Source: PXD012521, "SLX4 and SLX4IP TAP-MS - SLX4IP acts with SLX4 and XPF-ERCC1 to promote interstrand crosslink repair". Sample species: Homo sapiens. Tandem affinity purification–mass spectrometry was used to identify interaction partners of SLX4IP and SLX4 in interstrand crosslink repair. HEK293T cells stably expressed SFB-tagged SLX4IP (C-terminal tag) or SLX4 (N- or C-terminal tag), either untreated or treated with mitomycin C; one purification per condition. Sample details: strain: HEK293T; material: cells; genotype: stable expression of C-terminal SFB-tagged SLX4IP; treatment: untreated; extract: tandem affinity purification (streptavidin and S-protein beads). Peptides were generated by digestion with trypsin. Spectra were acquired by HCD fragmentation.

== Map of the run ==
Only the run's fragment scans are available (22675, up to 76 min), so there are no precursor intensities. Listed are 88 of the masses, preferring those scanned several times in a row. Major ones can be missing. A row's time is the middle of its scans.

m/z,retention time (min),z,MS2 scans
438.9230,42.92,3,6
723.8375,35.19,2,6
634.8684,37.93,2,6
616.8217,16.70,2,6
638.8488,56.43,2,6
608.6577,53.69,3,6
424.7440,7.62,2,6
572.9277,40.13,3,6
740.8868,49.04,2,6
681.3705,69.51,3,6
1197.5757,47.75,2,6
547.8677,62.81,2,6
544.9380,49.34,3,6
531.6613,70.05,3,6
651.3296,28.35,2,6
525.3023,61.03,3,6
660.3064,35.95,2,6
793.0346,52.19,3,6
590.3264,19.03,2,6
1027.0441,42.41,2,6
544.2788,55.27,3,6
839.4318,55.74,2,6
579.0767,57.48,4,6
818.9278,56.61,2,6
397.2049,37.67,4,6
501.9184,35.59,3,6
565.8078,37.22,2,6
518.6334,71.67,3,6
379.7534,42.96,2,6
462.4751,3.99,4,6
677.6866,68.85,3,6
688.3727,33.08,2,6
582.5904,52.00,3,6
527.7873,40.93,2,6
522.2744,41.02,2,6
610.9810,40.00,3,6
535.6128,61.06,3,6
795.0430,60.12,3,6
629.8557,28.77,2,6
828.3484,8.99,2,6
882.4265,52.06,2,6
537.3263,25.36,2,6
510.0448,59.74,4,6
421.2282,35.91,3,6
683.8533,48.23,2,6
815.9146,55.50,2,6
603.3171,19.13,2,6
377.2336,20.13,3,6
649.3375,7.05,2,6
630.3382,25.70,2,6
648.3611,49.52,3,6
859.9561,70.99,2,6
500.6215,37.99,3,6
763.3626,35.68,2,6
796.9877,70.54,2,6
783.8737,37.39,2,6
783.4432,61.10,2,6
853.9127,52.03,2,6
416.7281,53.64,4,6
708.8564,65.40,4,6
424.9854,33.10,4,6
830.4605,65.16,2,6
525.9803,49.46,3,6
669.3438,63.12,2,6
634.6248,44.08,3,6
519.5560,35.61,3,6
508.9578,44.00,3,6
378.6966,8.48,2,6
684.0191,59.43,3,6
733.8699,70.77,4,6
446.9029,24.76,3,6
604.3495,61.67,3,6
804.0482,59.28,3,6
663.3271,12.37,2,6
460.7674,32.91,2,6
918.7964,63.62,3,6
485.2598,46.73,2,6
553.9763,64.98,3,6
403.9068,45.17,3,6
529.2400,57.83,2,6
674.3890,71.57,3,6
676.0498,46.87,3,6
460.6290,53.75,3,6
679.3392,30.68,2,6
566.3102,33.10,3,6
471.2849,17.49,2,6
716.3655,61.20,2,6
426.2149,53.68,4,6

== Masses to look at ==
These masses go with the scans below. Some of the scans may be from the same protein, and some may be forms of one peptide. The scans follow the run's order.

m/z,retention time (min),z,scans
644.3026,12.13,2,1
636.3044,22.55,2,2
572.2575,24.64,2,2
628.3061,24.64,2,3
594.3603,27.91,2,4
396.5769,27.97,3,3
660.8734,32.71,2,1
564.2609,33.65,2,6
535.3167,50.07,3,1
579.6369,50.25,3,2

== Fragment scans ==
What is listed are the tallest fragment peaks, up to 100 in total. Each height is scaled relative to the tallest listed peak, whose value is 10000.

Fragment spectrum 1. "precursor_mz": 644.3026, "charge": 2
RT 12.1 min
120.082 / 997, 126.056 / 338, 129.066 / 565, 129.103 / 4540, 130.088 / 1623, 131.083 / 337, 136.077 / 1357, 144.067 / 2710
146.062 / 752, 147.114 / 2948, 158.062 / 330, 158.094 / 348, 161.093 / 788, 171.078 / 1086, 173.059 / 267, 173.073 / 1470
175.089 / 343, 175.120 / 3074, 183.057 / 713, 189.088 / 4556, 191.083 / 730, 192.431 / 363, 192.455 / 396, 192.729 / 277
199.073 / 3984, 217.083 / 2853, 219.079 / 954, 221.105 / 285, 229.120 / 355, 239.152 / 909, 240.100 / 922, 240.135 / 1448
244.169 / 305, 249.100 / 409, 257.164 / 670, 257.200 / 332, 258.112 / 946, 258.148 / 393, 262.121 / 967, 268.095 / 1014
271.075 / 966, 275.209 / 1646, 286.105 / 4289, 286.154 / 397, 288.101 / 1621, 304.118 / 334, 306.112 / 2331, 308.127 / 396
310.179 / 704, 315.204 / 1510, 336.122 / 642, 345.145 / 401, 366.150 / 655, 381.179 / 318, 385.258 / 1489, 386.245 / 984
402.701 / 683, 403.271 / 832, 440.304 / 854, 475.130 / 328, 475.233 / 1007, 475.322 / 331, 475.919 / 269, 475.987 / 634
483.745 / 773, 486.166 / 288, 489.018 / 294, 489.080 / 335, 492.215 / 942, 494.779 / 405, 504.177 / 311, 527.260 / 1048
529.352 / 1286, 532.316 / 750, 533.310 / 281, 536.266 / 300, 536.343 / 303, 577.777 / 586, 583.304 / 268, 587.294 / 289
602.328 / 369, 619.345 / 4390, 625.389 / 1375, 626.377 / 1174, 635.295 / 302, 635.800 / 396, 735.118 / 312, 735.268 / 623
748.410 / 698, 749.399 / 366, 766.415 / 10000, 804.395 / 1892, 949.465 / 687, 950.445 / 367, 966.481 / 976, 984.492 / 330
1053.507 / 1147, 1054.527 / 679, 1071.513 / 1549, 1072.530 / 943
Marked peaks: 147.11 y(1) | 275.21 y(2) | 403.27 y(3) | 532.32 y(4) | 619.35 y(5) | 310.18 y(5)^2 | 766.42 y(6) | 984.49 y(7) | 1071.51 y(8) | 536.27 y(8)^2 | 217.08 b(2) | 304.12 b(3) | 129.10 y(1)-18 | 130.09 y(1)-17 | 257.20 y(2)-18 | 385.26 y(3)-18 | 386.25 y(3)-17 | 602.33 y(5)-17 | 748.41 y(6)-18 | 749.40 y(6)-17 | 966.48 y(7)-18 | 483.75 y(7)-18^2 | 1053.51 y(8)-18 | 527.26 y(8)-18^2 | 577.78 y(9)-18^2 | 199.07 b(2)-18 | 286.11 b(3)-18 | 504.18 b(4)-18 | 189.09 a(2) | 635.30 precursor-18^2 | 635.80 precursor-17^2 | 240.10 internal EQ-18 | 257.16 internal QK | 258.11 internal EQ | 288.10 internal SW[+31.9898]-18 | 306.11 internal SW[+31.9898] | 345.15 internal SEQ | 366.15 internal W[+31.9898]F | 492.22 internal FSEQ | 120.08 immonium F
Match: DTSW[+31.9898]FSEQKK
Match confidence: fairly confident

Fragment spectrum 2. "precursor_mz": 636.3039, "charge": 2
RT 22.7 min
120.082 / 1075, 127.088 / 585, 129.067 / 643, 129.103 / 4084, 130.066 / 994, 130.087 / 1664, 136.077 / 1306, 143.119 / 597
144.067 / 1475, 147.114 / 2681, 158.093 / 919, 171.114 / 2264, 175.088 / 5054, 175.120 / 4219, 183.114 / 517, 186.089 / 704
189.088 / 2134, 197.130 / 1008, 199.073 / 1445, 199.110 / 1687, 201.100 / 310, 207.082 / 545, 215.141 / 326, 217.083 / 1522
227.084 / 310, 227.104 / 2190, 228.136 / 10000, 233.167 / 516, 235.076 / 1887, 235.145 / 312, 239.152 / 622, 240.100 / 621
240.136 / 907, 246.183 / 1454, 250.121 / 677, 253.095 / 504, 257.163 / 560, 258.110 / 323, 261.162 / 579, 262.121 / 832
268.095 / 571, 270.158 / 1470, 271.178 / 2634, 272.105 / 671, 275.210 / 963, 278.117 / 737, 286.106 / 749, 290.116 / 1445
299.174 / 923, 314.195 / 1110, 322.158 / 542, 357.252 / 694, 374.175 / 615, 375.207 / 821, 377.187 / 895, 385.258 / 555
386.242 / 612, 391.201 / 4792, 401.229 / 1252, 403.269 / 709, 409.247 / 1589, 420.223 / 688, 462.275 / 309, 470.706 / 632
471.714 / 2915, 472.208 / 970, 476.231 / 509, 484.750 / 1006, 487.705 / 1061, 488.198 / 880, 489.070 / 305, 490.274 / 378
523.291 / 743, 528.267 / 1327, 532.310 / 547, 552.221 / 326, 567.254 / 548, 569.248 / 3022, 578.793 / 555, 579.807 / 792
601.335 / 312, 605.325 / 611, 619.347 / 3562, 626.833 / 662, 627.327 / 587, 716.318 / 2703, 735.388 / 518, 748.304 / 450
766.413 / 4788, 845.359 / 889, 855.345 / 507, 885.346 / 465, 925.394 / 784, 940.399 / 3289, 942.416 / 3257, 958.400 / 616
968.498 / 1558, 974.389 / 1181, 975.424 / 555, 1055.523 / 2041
Relative to scan 1, this peptide measures about 16.00 Da lighter. Shared peaks include scan 1's b(2), y(1), y(2), y(3), y(4), y(5) and y(6). Moved by the same mass, divided by the ion's charge: scan 1's y(7) to 968.50, y(8) to 1055.52, y(8)^2 to 528.27.
Marked peaks: 147.11 y(1) | 275.21 y(2) | 403.27 y(3) | 532.31 y(4) | 619.35 y(5) | 766.41 y(6) | 968.50 y(7) | 484.75 y(7)^2 | 1055.52 y(8) | 528.27 y(8)^2 | 578.79 y(9)^2 | 217.08 b(2) | 129.10 y(1)-18 | 130.09 y(1)-17 | 385.26 y(3)-18 | 386.24 y(3)-17 | 601.34 y(5)-18 | 476.23 y(7)-17^2 | 199.07 b(2)-18 | 286.11 b(3)-18 | 189.09 a(2) | 120.08 immonium F
Match: DTSW[+15.9949]FSEQKK
Match confidence: fairly confident

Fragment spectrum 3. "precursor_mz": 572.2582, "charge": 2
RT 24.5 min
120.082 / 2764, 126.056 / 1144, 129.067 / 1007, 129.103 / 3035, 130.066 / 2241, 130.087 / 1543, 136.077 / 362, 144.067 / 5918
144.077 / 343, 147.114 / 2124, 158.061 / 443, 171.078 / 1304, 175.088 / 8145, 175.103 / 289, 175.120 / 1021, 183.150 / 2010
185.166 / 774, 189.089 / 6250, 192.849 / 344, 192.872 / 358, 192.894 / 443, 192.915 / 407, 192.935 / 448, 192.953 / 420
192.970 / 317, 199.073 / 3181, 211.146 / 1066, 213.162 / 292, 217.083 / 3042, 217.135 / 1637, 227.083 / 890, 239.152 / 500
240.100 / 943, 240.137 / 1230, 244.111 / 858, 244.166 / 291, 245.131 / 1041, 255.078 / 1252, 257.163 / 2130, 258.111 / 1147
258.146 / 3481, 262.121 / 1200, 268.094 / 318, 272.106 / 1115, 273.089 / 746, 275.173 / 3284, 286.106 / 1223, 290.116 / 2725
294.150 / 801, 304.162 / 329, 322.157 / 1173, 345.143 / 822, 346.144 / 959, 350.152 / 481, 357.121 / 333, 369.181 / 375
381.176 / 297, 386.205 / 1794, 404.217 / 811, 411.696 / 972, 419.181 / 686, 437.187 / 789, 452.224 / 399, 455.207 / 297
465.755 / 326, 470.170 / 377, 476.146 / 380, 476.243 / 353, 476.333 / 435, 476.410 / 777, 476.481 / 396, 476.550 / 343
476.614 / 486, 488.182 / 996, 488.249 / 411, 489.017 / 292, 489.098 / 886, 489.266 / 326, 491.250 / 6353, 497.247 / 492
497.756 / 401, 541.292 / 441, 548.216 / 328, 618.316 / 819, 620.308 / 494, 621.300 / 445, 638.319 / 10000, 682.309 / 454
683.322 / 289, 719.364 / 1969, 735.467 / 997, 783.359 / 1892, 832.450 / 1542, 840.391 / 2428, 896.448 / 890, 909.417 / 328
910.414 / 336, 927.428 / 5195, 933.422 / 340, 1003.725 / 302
Against scan 2, the neutral mass is about 128.09 Da lighter. The peaks in common include scan 2's b(2) and y(1). Shifted by that mass: that scan's y(3) to 275.17 (y(2) here), y(4) to 404.22 (y(3) here), y(5) to 491.25 (y(4) here), y(6) to 638.32 (y(5) here), y(7) to 840.39 (y(6) here).
Marked peaks: 147.11 y(1) | 275.17 y(2) | 404.22 y(3) | 491.25 y(4) | 638.32 y(5) | 840.39 y(6) | 927.43 y(7) | 217.08 b(2) | 129.10 y(1)-18 | 130.09 y(1)-17 | 257.16 y(2)-18 | 258.15 y(2)-17 | 386.21 y(3)-18 | 620.31 y(5)-18 | 411.70 y(6)-18^2 | 909.42 y(7)-18 | 455.21 y(7)-18^2 | 199.07 b(2)-18 | 286.11 b(3)-18 | 488.18 b(4)-18 | 189.09 a(2) | 240.10 internal EQ-18 | 258.11 internal EQ | 262.12 internal SW[+15.9949]-28 | 272.11 internal SW[+15.9949]-18 | 290.12 internal SW[+15.9949] | 322.16 internal W[+15.9949]F-28 | 345.14 internal SEQ | 350.15 internal W[+15.9949]F | 437.19 internal SW[+15.9949]F | 120.08 immonium F | 910.41 y(7)-18 M+1
Match: DTSW[+15.9949]FSEQK
Match confidence: fairly confident

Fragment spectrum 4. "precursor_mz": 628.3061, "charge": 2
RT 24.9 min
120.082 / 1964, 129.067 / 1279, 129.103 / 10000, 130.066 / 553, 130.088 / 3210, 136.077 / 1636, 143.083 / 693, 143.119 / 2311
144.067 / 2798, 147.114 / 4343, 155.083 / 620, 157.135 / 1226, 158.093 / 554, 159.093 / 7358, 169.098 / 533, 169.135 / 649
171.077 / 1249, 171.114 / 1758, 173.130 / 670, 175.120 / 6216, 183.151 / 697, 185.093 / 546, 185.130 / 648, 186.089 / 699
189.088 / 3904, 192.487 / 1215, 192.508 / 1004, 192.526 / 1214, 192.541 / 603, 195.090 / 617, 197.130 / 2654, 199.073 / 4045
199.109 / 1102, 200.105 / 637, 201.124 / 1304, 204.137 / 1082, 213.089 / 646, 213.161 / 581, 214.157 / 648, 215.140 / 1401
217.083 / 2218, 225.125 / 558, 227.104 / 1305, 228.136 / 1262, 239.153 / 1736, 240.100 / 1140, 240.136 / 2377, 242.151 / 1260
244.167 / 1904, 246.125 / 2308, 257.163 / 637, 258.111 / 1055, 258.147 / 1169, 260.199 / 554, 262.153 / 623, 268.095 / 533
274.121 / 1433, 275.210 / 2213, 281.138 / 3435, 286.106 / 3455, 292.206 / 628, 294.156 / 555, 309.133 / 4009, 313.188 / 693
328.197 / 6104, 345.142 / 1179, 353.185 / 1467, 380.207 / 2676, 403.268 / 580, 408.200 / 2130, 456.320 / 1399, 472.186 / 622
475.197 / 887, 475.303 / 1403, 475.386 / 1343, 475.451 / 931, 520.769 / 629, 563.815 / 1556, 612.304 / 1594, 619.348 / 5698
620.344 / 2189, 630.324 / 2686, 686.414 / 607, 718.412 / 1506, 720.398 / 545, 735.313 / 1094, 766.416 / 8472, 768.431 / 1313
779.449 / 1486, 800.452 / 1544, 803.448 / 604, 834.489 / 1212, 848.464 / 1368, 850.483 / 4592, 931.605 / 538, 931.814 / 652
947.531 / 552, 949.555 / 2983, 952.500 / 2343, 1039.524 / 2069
Compared with scan 2, this peptide measures about 16.00 Da lighter. The peaks in common include scan 2's b(2), y(1), y(2), y(3), y(5) and y(6). Moved by the same mass: that scan's y(7) to 952.50, y(8) to 1039.52.
Marked peaks: 147.11 y(1) | 275.21 y(2) | 403.27 y(3) | 619.35 y(5) | 766.42 y(6) | 952.50 y(7) | 1039.52 y(8) | 217.08 b(2) | 129.10 y(1)-18 | 130.09 y(1)-17 | 199.07 b(2)-18 | 286.11 b(3)-18 | 472.19 b(4)-18 | 189.09 a(2) | 345.14 internal SEQ | 120.08 immonium F | 159.09 immonium W
Match: DTSWFSEQKK
Match confidence: confident

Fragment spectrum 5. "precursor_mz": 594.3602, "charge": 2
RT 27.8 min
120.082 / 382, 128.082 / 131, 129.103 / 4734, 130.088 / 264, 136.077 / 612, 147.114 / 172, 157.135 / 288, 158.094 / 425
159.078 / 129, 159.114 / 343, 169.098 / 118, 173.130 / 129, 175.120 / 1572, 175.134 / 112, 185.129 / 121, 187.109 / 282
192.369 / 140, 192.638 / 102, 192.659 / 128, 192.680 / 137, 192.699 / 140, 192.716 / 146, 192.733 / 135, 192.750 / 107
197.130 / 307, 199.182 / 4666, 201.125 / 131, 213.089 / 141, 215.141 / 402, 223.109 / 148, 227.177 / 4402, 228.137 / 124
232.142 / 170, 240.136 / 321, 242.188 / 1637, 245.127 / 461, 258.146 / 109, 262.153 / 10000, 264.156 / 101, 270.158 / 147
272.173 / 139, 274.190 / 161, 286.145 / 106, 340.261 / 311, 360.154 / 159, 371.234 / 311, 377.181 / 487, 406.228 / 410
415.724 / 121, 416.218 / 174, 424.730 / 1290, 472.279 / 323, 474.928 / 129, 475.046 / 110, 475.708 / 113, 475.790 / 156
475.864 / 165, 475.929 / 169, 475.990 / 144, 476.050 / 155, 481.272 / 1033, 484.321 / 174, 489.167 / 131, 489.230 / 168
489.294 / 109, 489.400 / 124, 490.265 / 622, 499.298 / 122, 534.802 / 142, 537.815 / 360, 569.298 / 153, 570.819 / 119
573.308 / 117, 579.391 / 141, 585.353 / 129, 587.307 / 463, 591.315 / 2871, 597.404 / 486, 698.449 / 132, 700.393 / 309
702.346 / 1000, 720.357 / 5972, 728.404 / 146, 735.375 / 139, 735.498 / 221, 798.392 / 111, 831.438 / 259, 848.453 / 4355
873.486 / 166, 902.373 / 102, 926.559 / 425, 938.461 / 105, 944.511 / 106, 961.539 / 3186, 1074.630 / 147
Marked peaks: 175.12 y(1) | 262.15 y(2) | 377.18 y(3) | 490.27 y(4) | 591.32 y(5) | 720.36 y(6) | 848.45 y(7) | 424.73 y(7)^2 | 961.54 y(8) | 481.27 y(8)^2 | 1074.63 y(9) | 537.82 y(9)^2 | 227.18 b(2) | 340.26 b(3) | 597.40 b(5) | 698.45 b(6) | 926.56 b(8) | 158.09 y(1)-17 | 245.13 y(2)-17 | 360.15 y(3)-17 | 573.31 y(5)-18 | 702.35 y(6)-18 | 415.72 y(7)-18^2 | 416.22 y(7)-17^2 | 944.51 y(8)-17 | 579.39 b(5)-18 | 199.18 a(2) | 585.35 precursor-18^2 | 197.13 internal TI-18 | 215.14 internal TI | 240.14 internal KE-18 | 242.19 internal LK | 258.15 internal KE | 371.23 internal LKE | 472.28 internal LKET
Match: LLLKETIDSR
Match confidence: confident

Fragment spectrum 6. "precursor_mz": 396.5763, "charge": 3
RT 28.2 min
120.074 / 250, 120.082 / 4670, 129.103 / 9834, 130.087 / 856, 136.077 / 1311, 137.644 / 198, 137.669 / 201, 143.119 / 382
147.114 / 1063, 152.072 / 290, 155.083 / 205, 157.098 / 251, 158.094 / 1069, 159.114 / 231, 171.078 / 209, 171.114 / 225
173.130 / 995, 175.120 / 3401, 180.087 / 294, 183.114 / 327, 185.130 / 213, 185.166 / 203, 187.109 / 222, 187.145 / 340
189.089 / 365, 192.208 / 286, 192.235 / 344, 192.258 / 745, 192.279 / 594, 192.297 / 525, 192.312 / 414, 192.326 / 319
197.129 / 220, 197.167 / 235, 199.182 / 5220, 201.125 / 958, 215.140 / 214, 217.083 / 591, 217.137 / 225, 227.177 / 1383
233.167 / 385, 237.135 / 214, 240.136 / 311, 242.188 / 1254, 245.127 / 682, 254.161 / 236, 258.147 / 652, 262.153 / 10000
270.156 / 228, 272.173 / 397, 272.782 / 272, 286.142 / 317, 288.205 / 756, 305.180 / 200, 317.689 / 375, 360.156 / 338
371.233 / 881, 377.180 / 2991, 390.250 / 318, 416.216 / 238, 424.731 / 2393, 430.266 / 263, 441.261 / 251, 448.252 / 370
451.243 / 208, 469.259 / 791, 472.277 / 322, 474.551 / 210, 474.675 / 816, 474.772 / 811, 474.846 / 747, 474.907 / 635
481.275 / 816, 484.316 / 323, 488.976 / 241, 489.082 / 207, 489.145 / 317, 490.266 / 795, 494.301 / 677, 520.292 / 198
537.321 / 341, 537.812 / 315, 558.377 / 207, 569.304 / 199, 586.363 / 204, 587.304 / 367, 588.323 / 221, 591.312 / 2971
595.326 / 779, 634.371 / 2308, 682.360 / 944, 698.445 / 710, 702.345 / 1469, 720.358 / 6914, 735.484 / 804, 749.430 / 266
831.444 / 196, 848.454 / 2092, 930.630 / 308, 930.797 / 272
Same neutral mass as scan 5, at another charge and at about the same time. The peaks in common include scan 5's y(3), y(4), y(5), y(6), y(7), y(7)^2, y(8)^2 and y(9)^2.
Marked peaks: 175.12 y(1) | 262.15 y(2) | 377.18 y(3) | 490.27 y(4) | 591.31 y(5) | 720.36 y(6) | 848.45 y(7) | 424.73 y(7)^2 | 481.28 y(8)^2 | 537.81 y(9)^2 | 227.18 b(2) | 698.45 b(6) | 158.09 y(1)-17 | 245.13 y(2)-17 | 360.16 y(3)-17 | 180.09 y(3)-18^2 | 702.35 y(6)-18 | 416.22 y(7)-17^2 | 199.18 a(2) | 187.15 internal TI-28 | 197.13 internal TI-18 | 215.14 internal TI | 240.14 internal KE-18 | 242.19 internal LK | 258.15 internal KE | 371.23 internal LKE | 472.28 internal LKET | 484.32 internal LLKE
Match: LLLKETIDSR
Match confidence: confident

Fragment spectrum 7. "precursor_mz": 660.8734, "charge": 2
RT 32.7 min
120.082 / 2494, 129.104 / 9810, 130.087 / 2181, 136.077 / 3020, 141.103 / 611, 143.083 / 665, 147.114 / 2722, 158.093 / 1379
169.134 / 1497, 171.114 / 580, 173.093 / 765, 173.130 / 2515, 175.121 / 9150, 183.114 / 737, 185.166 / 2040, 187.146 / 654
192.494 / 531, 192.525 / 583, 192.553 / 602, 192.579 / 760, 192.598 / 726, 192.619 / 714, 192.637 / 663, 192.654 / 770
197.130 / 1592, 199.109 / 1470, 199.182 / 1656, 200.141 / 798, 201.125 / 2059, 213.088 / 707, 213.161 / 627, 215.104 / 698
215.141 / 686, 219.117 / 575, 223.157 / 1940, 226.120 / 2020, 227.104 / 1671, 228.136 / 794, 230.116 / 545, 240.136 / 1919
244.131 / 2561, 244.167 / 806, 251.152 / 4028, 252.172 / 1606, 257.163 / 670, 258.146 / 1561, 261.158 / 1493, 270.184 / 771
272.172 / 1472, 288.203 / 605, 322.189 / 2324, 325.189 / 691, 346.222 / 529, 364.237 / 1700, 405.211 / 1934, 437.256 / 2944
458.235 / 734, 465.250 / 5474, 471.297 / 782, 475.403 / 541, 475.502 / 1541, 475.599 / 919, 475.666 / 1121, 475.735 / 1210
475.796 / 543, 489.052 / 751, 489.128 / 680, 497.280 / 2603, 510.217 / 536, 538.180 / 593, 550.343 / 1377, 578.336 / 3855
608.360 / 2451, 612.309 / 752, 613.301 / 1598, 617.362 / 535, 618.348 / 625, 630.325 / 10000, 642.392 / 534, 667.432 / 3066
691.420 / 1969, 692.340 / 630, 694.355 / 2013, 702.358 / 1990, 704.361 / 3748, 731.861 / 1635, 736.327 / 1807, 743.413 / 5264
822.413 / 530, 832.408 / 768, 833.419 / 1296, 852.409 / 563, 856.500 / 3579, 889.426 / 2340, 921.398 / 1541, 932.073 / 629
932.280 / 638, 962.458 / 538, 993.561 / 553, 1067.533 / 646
Marked peaks: 147.11 y(1) | 261.16 y(2) | 405.21 y(4) | 630.33 y(6) | 743.41 y(7) | 856.50 y(8) | 993.56 y(9) | 497.28 y(9)^2 | 215.10 b(2) | 465.25 b(4) | 578.34 b(5) | 691.42 b(6) | 129.10 y(1)-18 | 130.09 y(1)-17 | 244.13 y(2)-17 | 612.31 y(6)-18 | 613.30 y(6)-17 | 437.26 a(4) | 550.34 a(5) | 364.24 internal LHI
Match: VDLHILPQGSNK
Match confidence: confident

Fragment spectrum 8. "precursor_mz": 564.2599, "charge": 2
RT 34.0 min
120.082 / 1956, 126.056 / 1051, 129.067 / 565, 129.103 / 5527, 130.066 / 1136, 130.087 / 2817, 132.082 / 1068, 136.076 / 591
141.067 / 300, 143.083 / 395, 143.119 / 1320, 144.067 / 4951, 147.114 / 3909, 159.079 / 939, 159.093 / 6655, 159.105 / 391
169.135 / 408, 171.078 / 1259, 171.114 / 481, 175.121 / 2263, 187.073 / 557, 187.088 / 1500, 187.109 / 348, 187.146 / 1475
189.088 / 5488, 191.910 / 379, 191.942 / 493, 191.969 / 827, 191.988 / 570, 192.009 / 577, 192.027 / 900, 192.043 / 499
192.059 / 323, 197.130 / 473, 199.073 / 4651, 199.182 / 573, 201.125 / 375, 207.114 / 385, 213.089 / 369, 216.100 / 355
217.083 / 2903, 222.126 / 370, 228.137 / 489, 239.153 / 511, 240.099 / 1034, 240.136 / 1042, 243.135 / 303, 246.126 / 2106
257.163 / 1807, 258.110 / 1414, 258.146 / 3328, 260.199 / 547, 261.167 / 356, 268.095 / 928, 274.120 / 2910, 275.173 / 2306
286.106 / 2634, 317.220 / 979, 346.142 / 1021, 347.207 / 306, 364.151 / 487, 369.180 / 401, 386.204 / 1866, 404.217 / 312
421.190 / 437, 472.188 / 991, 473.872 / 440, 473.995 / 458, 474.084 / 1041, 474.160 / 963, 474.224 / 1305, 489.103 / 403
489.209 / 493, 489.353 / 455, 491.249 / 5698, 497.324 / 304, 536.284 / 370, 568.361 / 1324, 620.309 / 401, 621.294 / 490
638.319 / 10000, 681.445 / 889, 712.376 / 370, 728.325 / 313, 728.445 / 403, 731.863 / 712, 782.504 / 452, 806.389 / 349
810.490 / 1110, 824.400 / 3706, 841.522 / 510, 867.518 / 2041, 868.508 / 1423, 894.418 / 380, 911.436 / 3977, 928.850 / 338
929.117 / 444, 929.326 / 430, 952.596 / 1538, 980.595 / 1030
Compared with scan 3, this peptide measures about 16.00 Da lighter. Recurring here: that scan's b(2), y(1), y(2), y(3), y(4) and y(5). Shifted by that mass: that scan's y(6) to 824.40, y(7) to 911.44.
Marked peaks: 147.11 y(1) | 275.17 y(2) | 404.22 y(3) | 491.25 y(4) | 246.13 y(4)^2 | 638.32 y(5) | 824.40 y(6) | 911.44 y(7) | 217.08 b(2) | 129.10 y(1)-18 | 130.09 y(1)-17 | 257.16 y(2)-18 | 258.15 y(2)-17 | 386.20 y(3)-18 | 474.22 y(4)-17 | 620.31 y(5)-18 | 621.29 y(5)-17 | 806.39 y(6)-18 | 199.07 b(2)-18 | 286.11 b(3)-18 | 472.19 b(4)-18 | 189.09 a(2) | 240.10 internal EQ-18 | 258.11 internal EQ | 274.12 internal SW | 346.14 internal FSE-18 | 364.15 internal FSE | 421.19 internal SWF | 120.08 immonium F | 159.09 immonium W
Match: DTSWFSEQK
Match confidence: confident

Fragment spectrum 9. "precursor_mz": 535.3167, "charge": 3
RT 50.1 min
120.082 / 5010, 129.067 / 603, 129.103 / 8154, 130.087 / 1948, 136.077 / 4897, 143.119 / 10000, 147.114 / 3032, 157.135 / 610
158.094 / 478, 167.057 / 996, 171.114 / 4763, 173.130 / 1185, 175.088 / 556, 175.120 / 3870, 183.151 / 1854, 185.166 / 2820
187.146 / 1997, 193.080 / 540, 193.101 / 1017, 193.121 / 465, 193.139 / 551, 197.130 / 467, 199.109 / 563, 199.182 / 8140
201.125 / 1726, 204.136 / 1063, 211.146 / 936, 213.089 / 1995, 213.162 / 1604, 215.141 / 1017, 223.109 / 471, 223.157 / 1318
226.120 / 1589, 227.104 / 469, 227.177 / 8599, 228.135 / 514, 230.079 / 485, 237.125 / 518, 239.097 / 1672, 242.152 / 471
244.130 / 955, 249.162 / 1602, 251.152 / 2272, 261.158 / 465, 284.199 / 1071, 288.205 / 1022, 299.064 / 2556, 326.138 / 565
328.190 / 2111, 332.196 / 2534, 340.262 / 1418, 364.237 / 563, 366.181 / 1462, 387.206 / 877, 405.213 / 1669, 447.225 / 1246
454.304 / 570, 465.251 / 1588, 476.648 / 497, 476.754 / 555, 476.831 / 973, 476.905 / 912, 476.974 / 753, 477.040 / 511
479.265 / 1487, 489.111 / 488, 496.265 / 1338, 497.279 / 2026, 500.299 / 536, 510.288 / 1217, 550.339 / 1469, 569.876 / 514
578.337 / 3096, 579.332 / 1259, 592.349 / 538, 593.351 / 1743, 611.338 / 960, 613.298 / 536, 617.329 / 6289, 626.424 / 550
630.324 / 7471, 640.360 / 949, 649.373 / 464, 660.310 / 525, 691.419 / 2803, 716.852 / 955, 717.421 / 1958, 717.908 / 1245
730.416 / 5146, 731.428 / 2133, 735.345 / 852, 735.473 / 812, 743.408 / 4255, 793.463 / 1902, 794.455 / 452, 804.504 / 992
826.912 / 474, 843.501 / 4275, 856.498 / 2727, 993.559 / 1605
Against scan 7, the neutral mass is about 283.20 Da heavier. Recurring here: that scan's y(1), y(2), y(4), y(6), y(7), y(8), y(9) and y(9)^2.
Marked peaks: 147.11 y(1) | 261.16 y(2) | 405.21 y(4) | 630.32 y(6) | 743.41 y(7) | 856.50 y(8) | 993.56 y(9) | 497.28 y(9)^2 | 611.34 y(11)^2 | 717.42 y(13)^2 | 171.11 b(2) | 284.20 b(3) | 129.10 y(1)-18 | 130.09 y(1)-17 | 244.13 y(2)-17 | 387.21 y(4)-18 | 613.30 y(6)-17 | 143.12 a(2) | 328.19 internal LVD | 364.24 internal LHI | 366.18 internal DLH | 465.25 internal VDLH | 479.27 internal DLHI
Match: AVLVDLHILPQGSNK
Match confidence: confident

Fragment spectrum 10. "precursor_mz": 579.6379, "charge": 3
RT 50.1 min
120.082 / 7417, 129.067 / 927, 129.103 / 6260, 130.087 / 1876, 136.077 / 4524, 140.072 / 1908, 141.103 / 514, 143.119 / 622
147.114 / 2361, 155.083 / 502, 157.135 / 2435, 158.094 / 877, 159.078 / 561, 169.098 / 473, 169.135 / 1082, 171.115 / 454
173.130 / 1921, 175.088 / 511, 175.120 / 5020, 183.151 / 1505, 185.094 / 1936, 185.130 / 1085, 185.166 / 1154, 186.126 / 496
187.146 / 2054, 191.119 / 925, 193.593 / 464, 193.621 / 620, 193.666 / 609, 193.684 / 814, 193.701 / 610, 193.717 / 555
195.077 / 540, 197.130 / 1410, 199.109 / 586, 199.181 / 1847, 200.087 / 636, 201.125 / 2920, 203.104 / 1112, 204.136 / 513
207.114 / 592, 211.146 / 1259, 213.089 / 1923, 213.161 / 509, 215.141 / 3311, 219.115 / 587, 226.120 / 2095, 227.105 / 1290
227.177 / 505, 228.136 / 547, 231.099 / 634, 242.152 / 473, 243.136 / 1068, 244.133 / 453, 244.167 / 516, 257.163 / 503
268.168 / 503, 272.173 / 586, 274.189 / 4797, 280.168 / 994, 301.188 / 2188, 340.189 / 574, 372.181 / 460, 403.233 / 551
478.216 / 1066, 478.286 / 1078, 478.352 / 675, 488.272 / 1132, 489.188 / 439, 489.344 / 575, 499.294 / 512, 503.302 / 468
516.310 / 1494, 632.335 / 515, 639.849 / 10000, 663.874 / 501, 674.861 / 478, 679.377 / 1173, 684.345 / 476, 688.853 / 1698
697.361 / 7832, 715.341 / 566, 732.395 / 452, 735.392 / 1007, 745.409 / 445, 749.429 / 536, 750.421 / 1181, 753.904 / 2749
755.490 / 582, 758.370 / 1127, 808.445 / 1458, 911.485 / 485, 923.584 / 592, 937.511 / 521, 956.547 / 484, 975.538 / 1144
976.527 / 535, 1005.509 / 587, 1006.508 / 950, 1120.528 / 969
Marked peaks: 175.12 y(1) | 274.19 y(2) | 403.23 y(3) | 679.38 y(5) | 639.85 y(10)^2 | 697.36 y(11)^2 | 753.90 y(12)^2 | 231.10 b(2) | 158.09 y(1)-17 | 257.16 y(2)-17 | 499.29 y(4)-17 | 688.85 y(11)-17^2 | 213.09 b(2)-18 | 203.10 a(2) | 136.08 immonium Y
Match: ETIDSRVQEYLEVR
Match confidence: confident

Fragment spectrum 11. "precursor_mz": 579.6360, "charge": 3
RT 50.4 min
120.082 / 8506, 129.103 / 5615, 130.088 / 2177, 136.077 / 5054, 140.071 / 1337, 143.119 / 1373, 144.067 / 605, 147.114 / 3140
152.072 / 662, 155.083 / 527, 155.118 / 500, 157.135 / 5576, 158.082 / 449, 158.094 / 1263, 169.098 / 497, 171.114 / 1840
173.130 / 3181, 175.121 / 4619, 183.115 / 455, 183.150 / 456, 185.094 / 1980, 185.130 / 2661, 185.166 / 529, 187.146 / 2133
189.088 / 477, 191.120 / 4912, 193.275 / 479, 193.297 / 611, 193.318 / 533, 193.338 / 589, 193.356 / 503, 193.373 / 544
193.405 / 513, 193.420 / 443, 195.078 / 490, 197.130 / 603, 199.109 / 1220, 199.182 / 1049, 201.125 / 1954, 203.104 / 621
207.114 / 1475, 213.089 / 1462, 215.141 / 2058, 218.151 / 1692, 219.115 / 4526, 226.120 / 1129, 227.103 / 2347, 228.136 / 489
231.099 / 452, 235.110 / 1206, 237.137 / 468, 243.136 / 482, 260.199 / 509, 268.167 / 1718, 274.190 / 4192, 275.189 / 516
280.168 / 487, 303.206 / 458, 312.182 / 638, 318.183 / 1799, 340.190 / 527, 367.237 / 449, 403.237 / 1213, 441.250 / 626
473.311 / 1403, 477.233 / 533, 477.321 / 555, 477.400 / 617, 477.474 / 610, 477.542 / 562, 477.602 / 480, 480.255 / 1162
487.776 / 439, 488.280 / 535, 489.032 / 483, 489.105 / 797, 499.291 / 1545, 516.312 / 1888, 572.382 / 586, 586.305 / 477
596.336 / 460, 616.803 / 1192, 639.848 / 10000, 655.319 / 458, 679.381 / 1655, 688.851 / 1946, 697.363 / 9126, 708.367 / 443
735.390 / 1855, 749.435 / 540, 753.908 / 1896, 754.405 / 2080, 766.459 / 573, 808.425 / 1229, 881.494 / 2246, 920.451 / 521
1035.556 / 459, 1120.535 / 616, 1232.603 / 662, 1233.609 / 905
Same precursor as scan 10 and at about the same time. Recurring here: that scan's b(2), y(1), y(2), y(3), y(5), y(10)^2, y(11)^2 and y(12)^2.
Marked peaks: 175.12 y(1) | 274.19 y(2) | 403.24 y(3) | 516.31 y(4) | 679.38 y(5) | 340.19 y(5)^2 | 808.43 y(6) | 1035.56 y(8) | 596.34 y(9)^2 | 639.85 y(10)^2 | 697.36 y(11)^2 | 753.91 y(12)^2 | 231.10 b(2) | 158.09 y(1)-17 | 499.29 y(4)-17 | 688.85 y(11)-17^2 | 213.09 b(2)-18 | 203.10 a(2) | 136.08 immonium Y | 754.41 y(12)^2 M+1
Match: ETIDSRVQEYLEVR
Match confidence: confident

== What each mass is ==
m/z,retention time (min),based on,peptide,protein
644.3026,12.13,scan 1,DTSW[+31.9898]FSEQKK,SLX4IP
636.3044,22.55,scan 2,DTSW[+15.9949]FSEQKK,SLX4IP
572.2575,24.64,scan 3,DTSW[+15.9949]FSEQK,SLX4IP
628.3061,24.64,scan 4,DTSWFSEQKK,SLX4IP
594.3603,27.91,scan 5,LLLKETIDSR,SLX4IP
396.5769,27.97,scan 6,LLLKETIDSR,SLX4IP
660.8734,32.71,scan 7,VDLHILPQGSNK,SLX4IP
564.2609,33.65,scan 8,DTSWFSEQK,SLX4IP
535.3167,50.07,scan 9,AVLVDLHILPQGSNK,SLX4IP
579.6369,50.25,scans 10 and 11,ETIDSRVQEYLEVR,SLX4IP

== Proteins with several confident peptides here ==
- Scans 1, 2, 3, 4, 5, 6, 7, 8, 9, 10 and 11: 6 peptides of Protein SLX4IP (SLX4IP, Q5VYV7). These scans cover residues 14-38 and 43-60 of its 408 residues.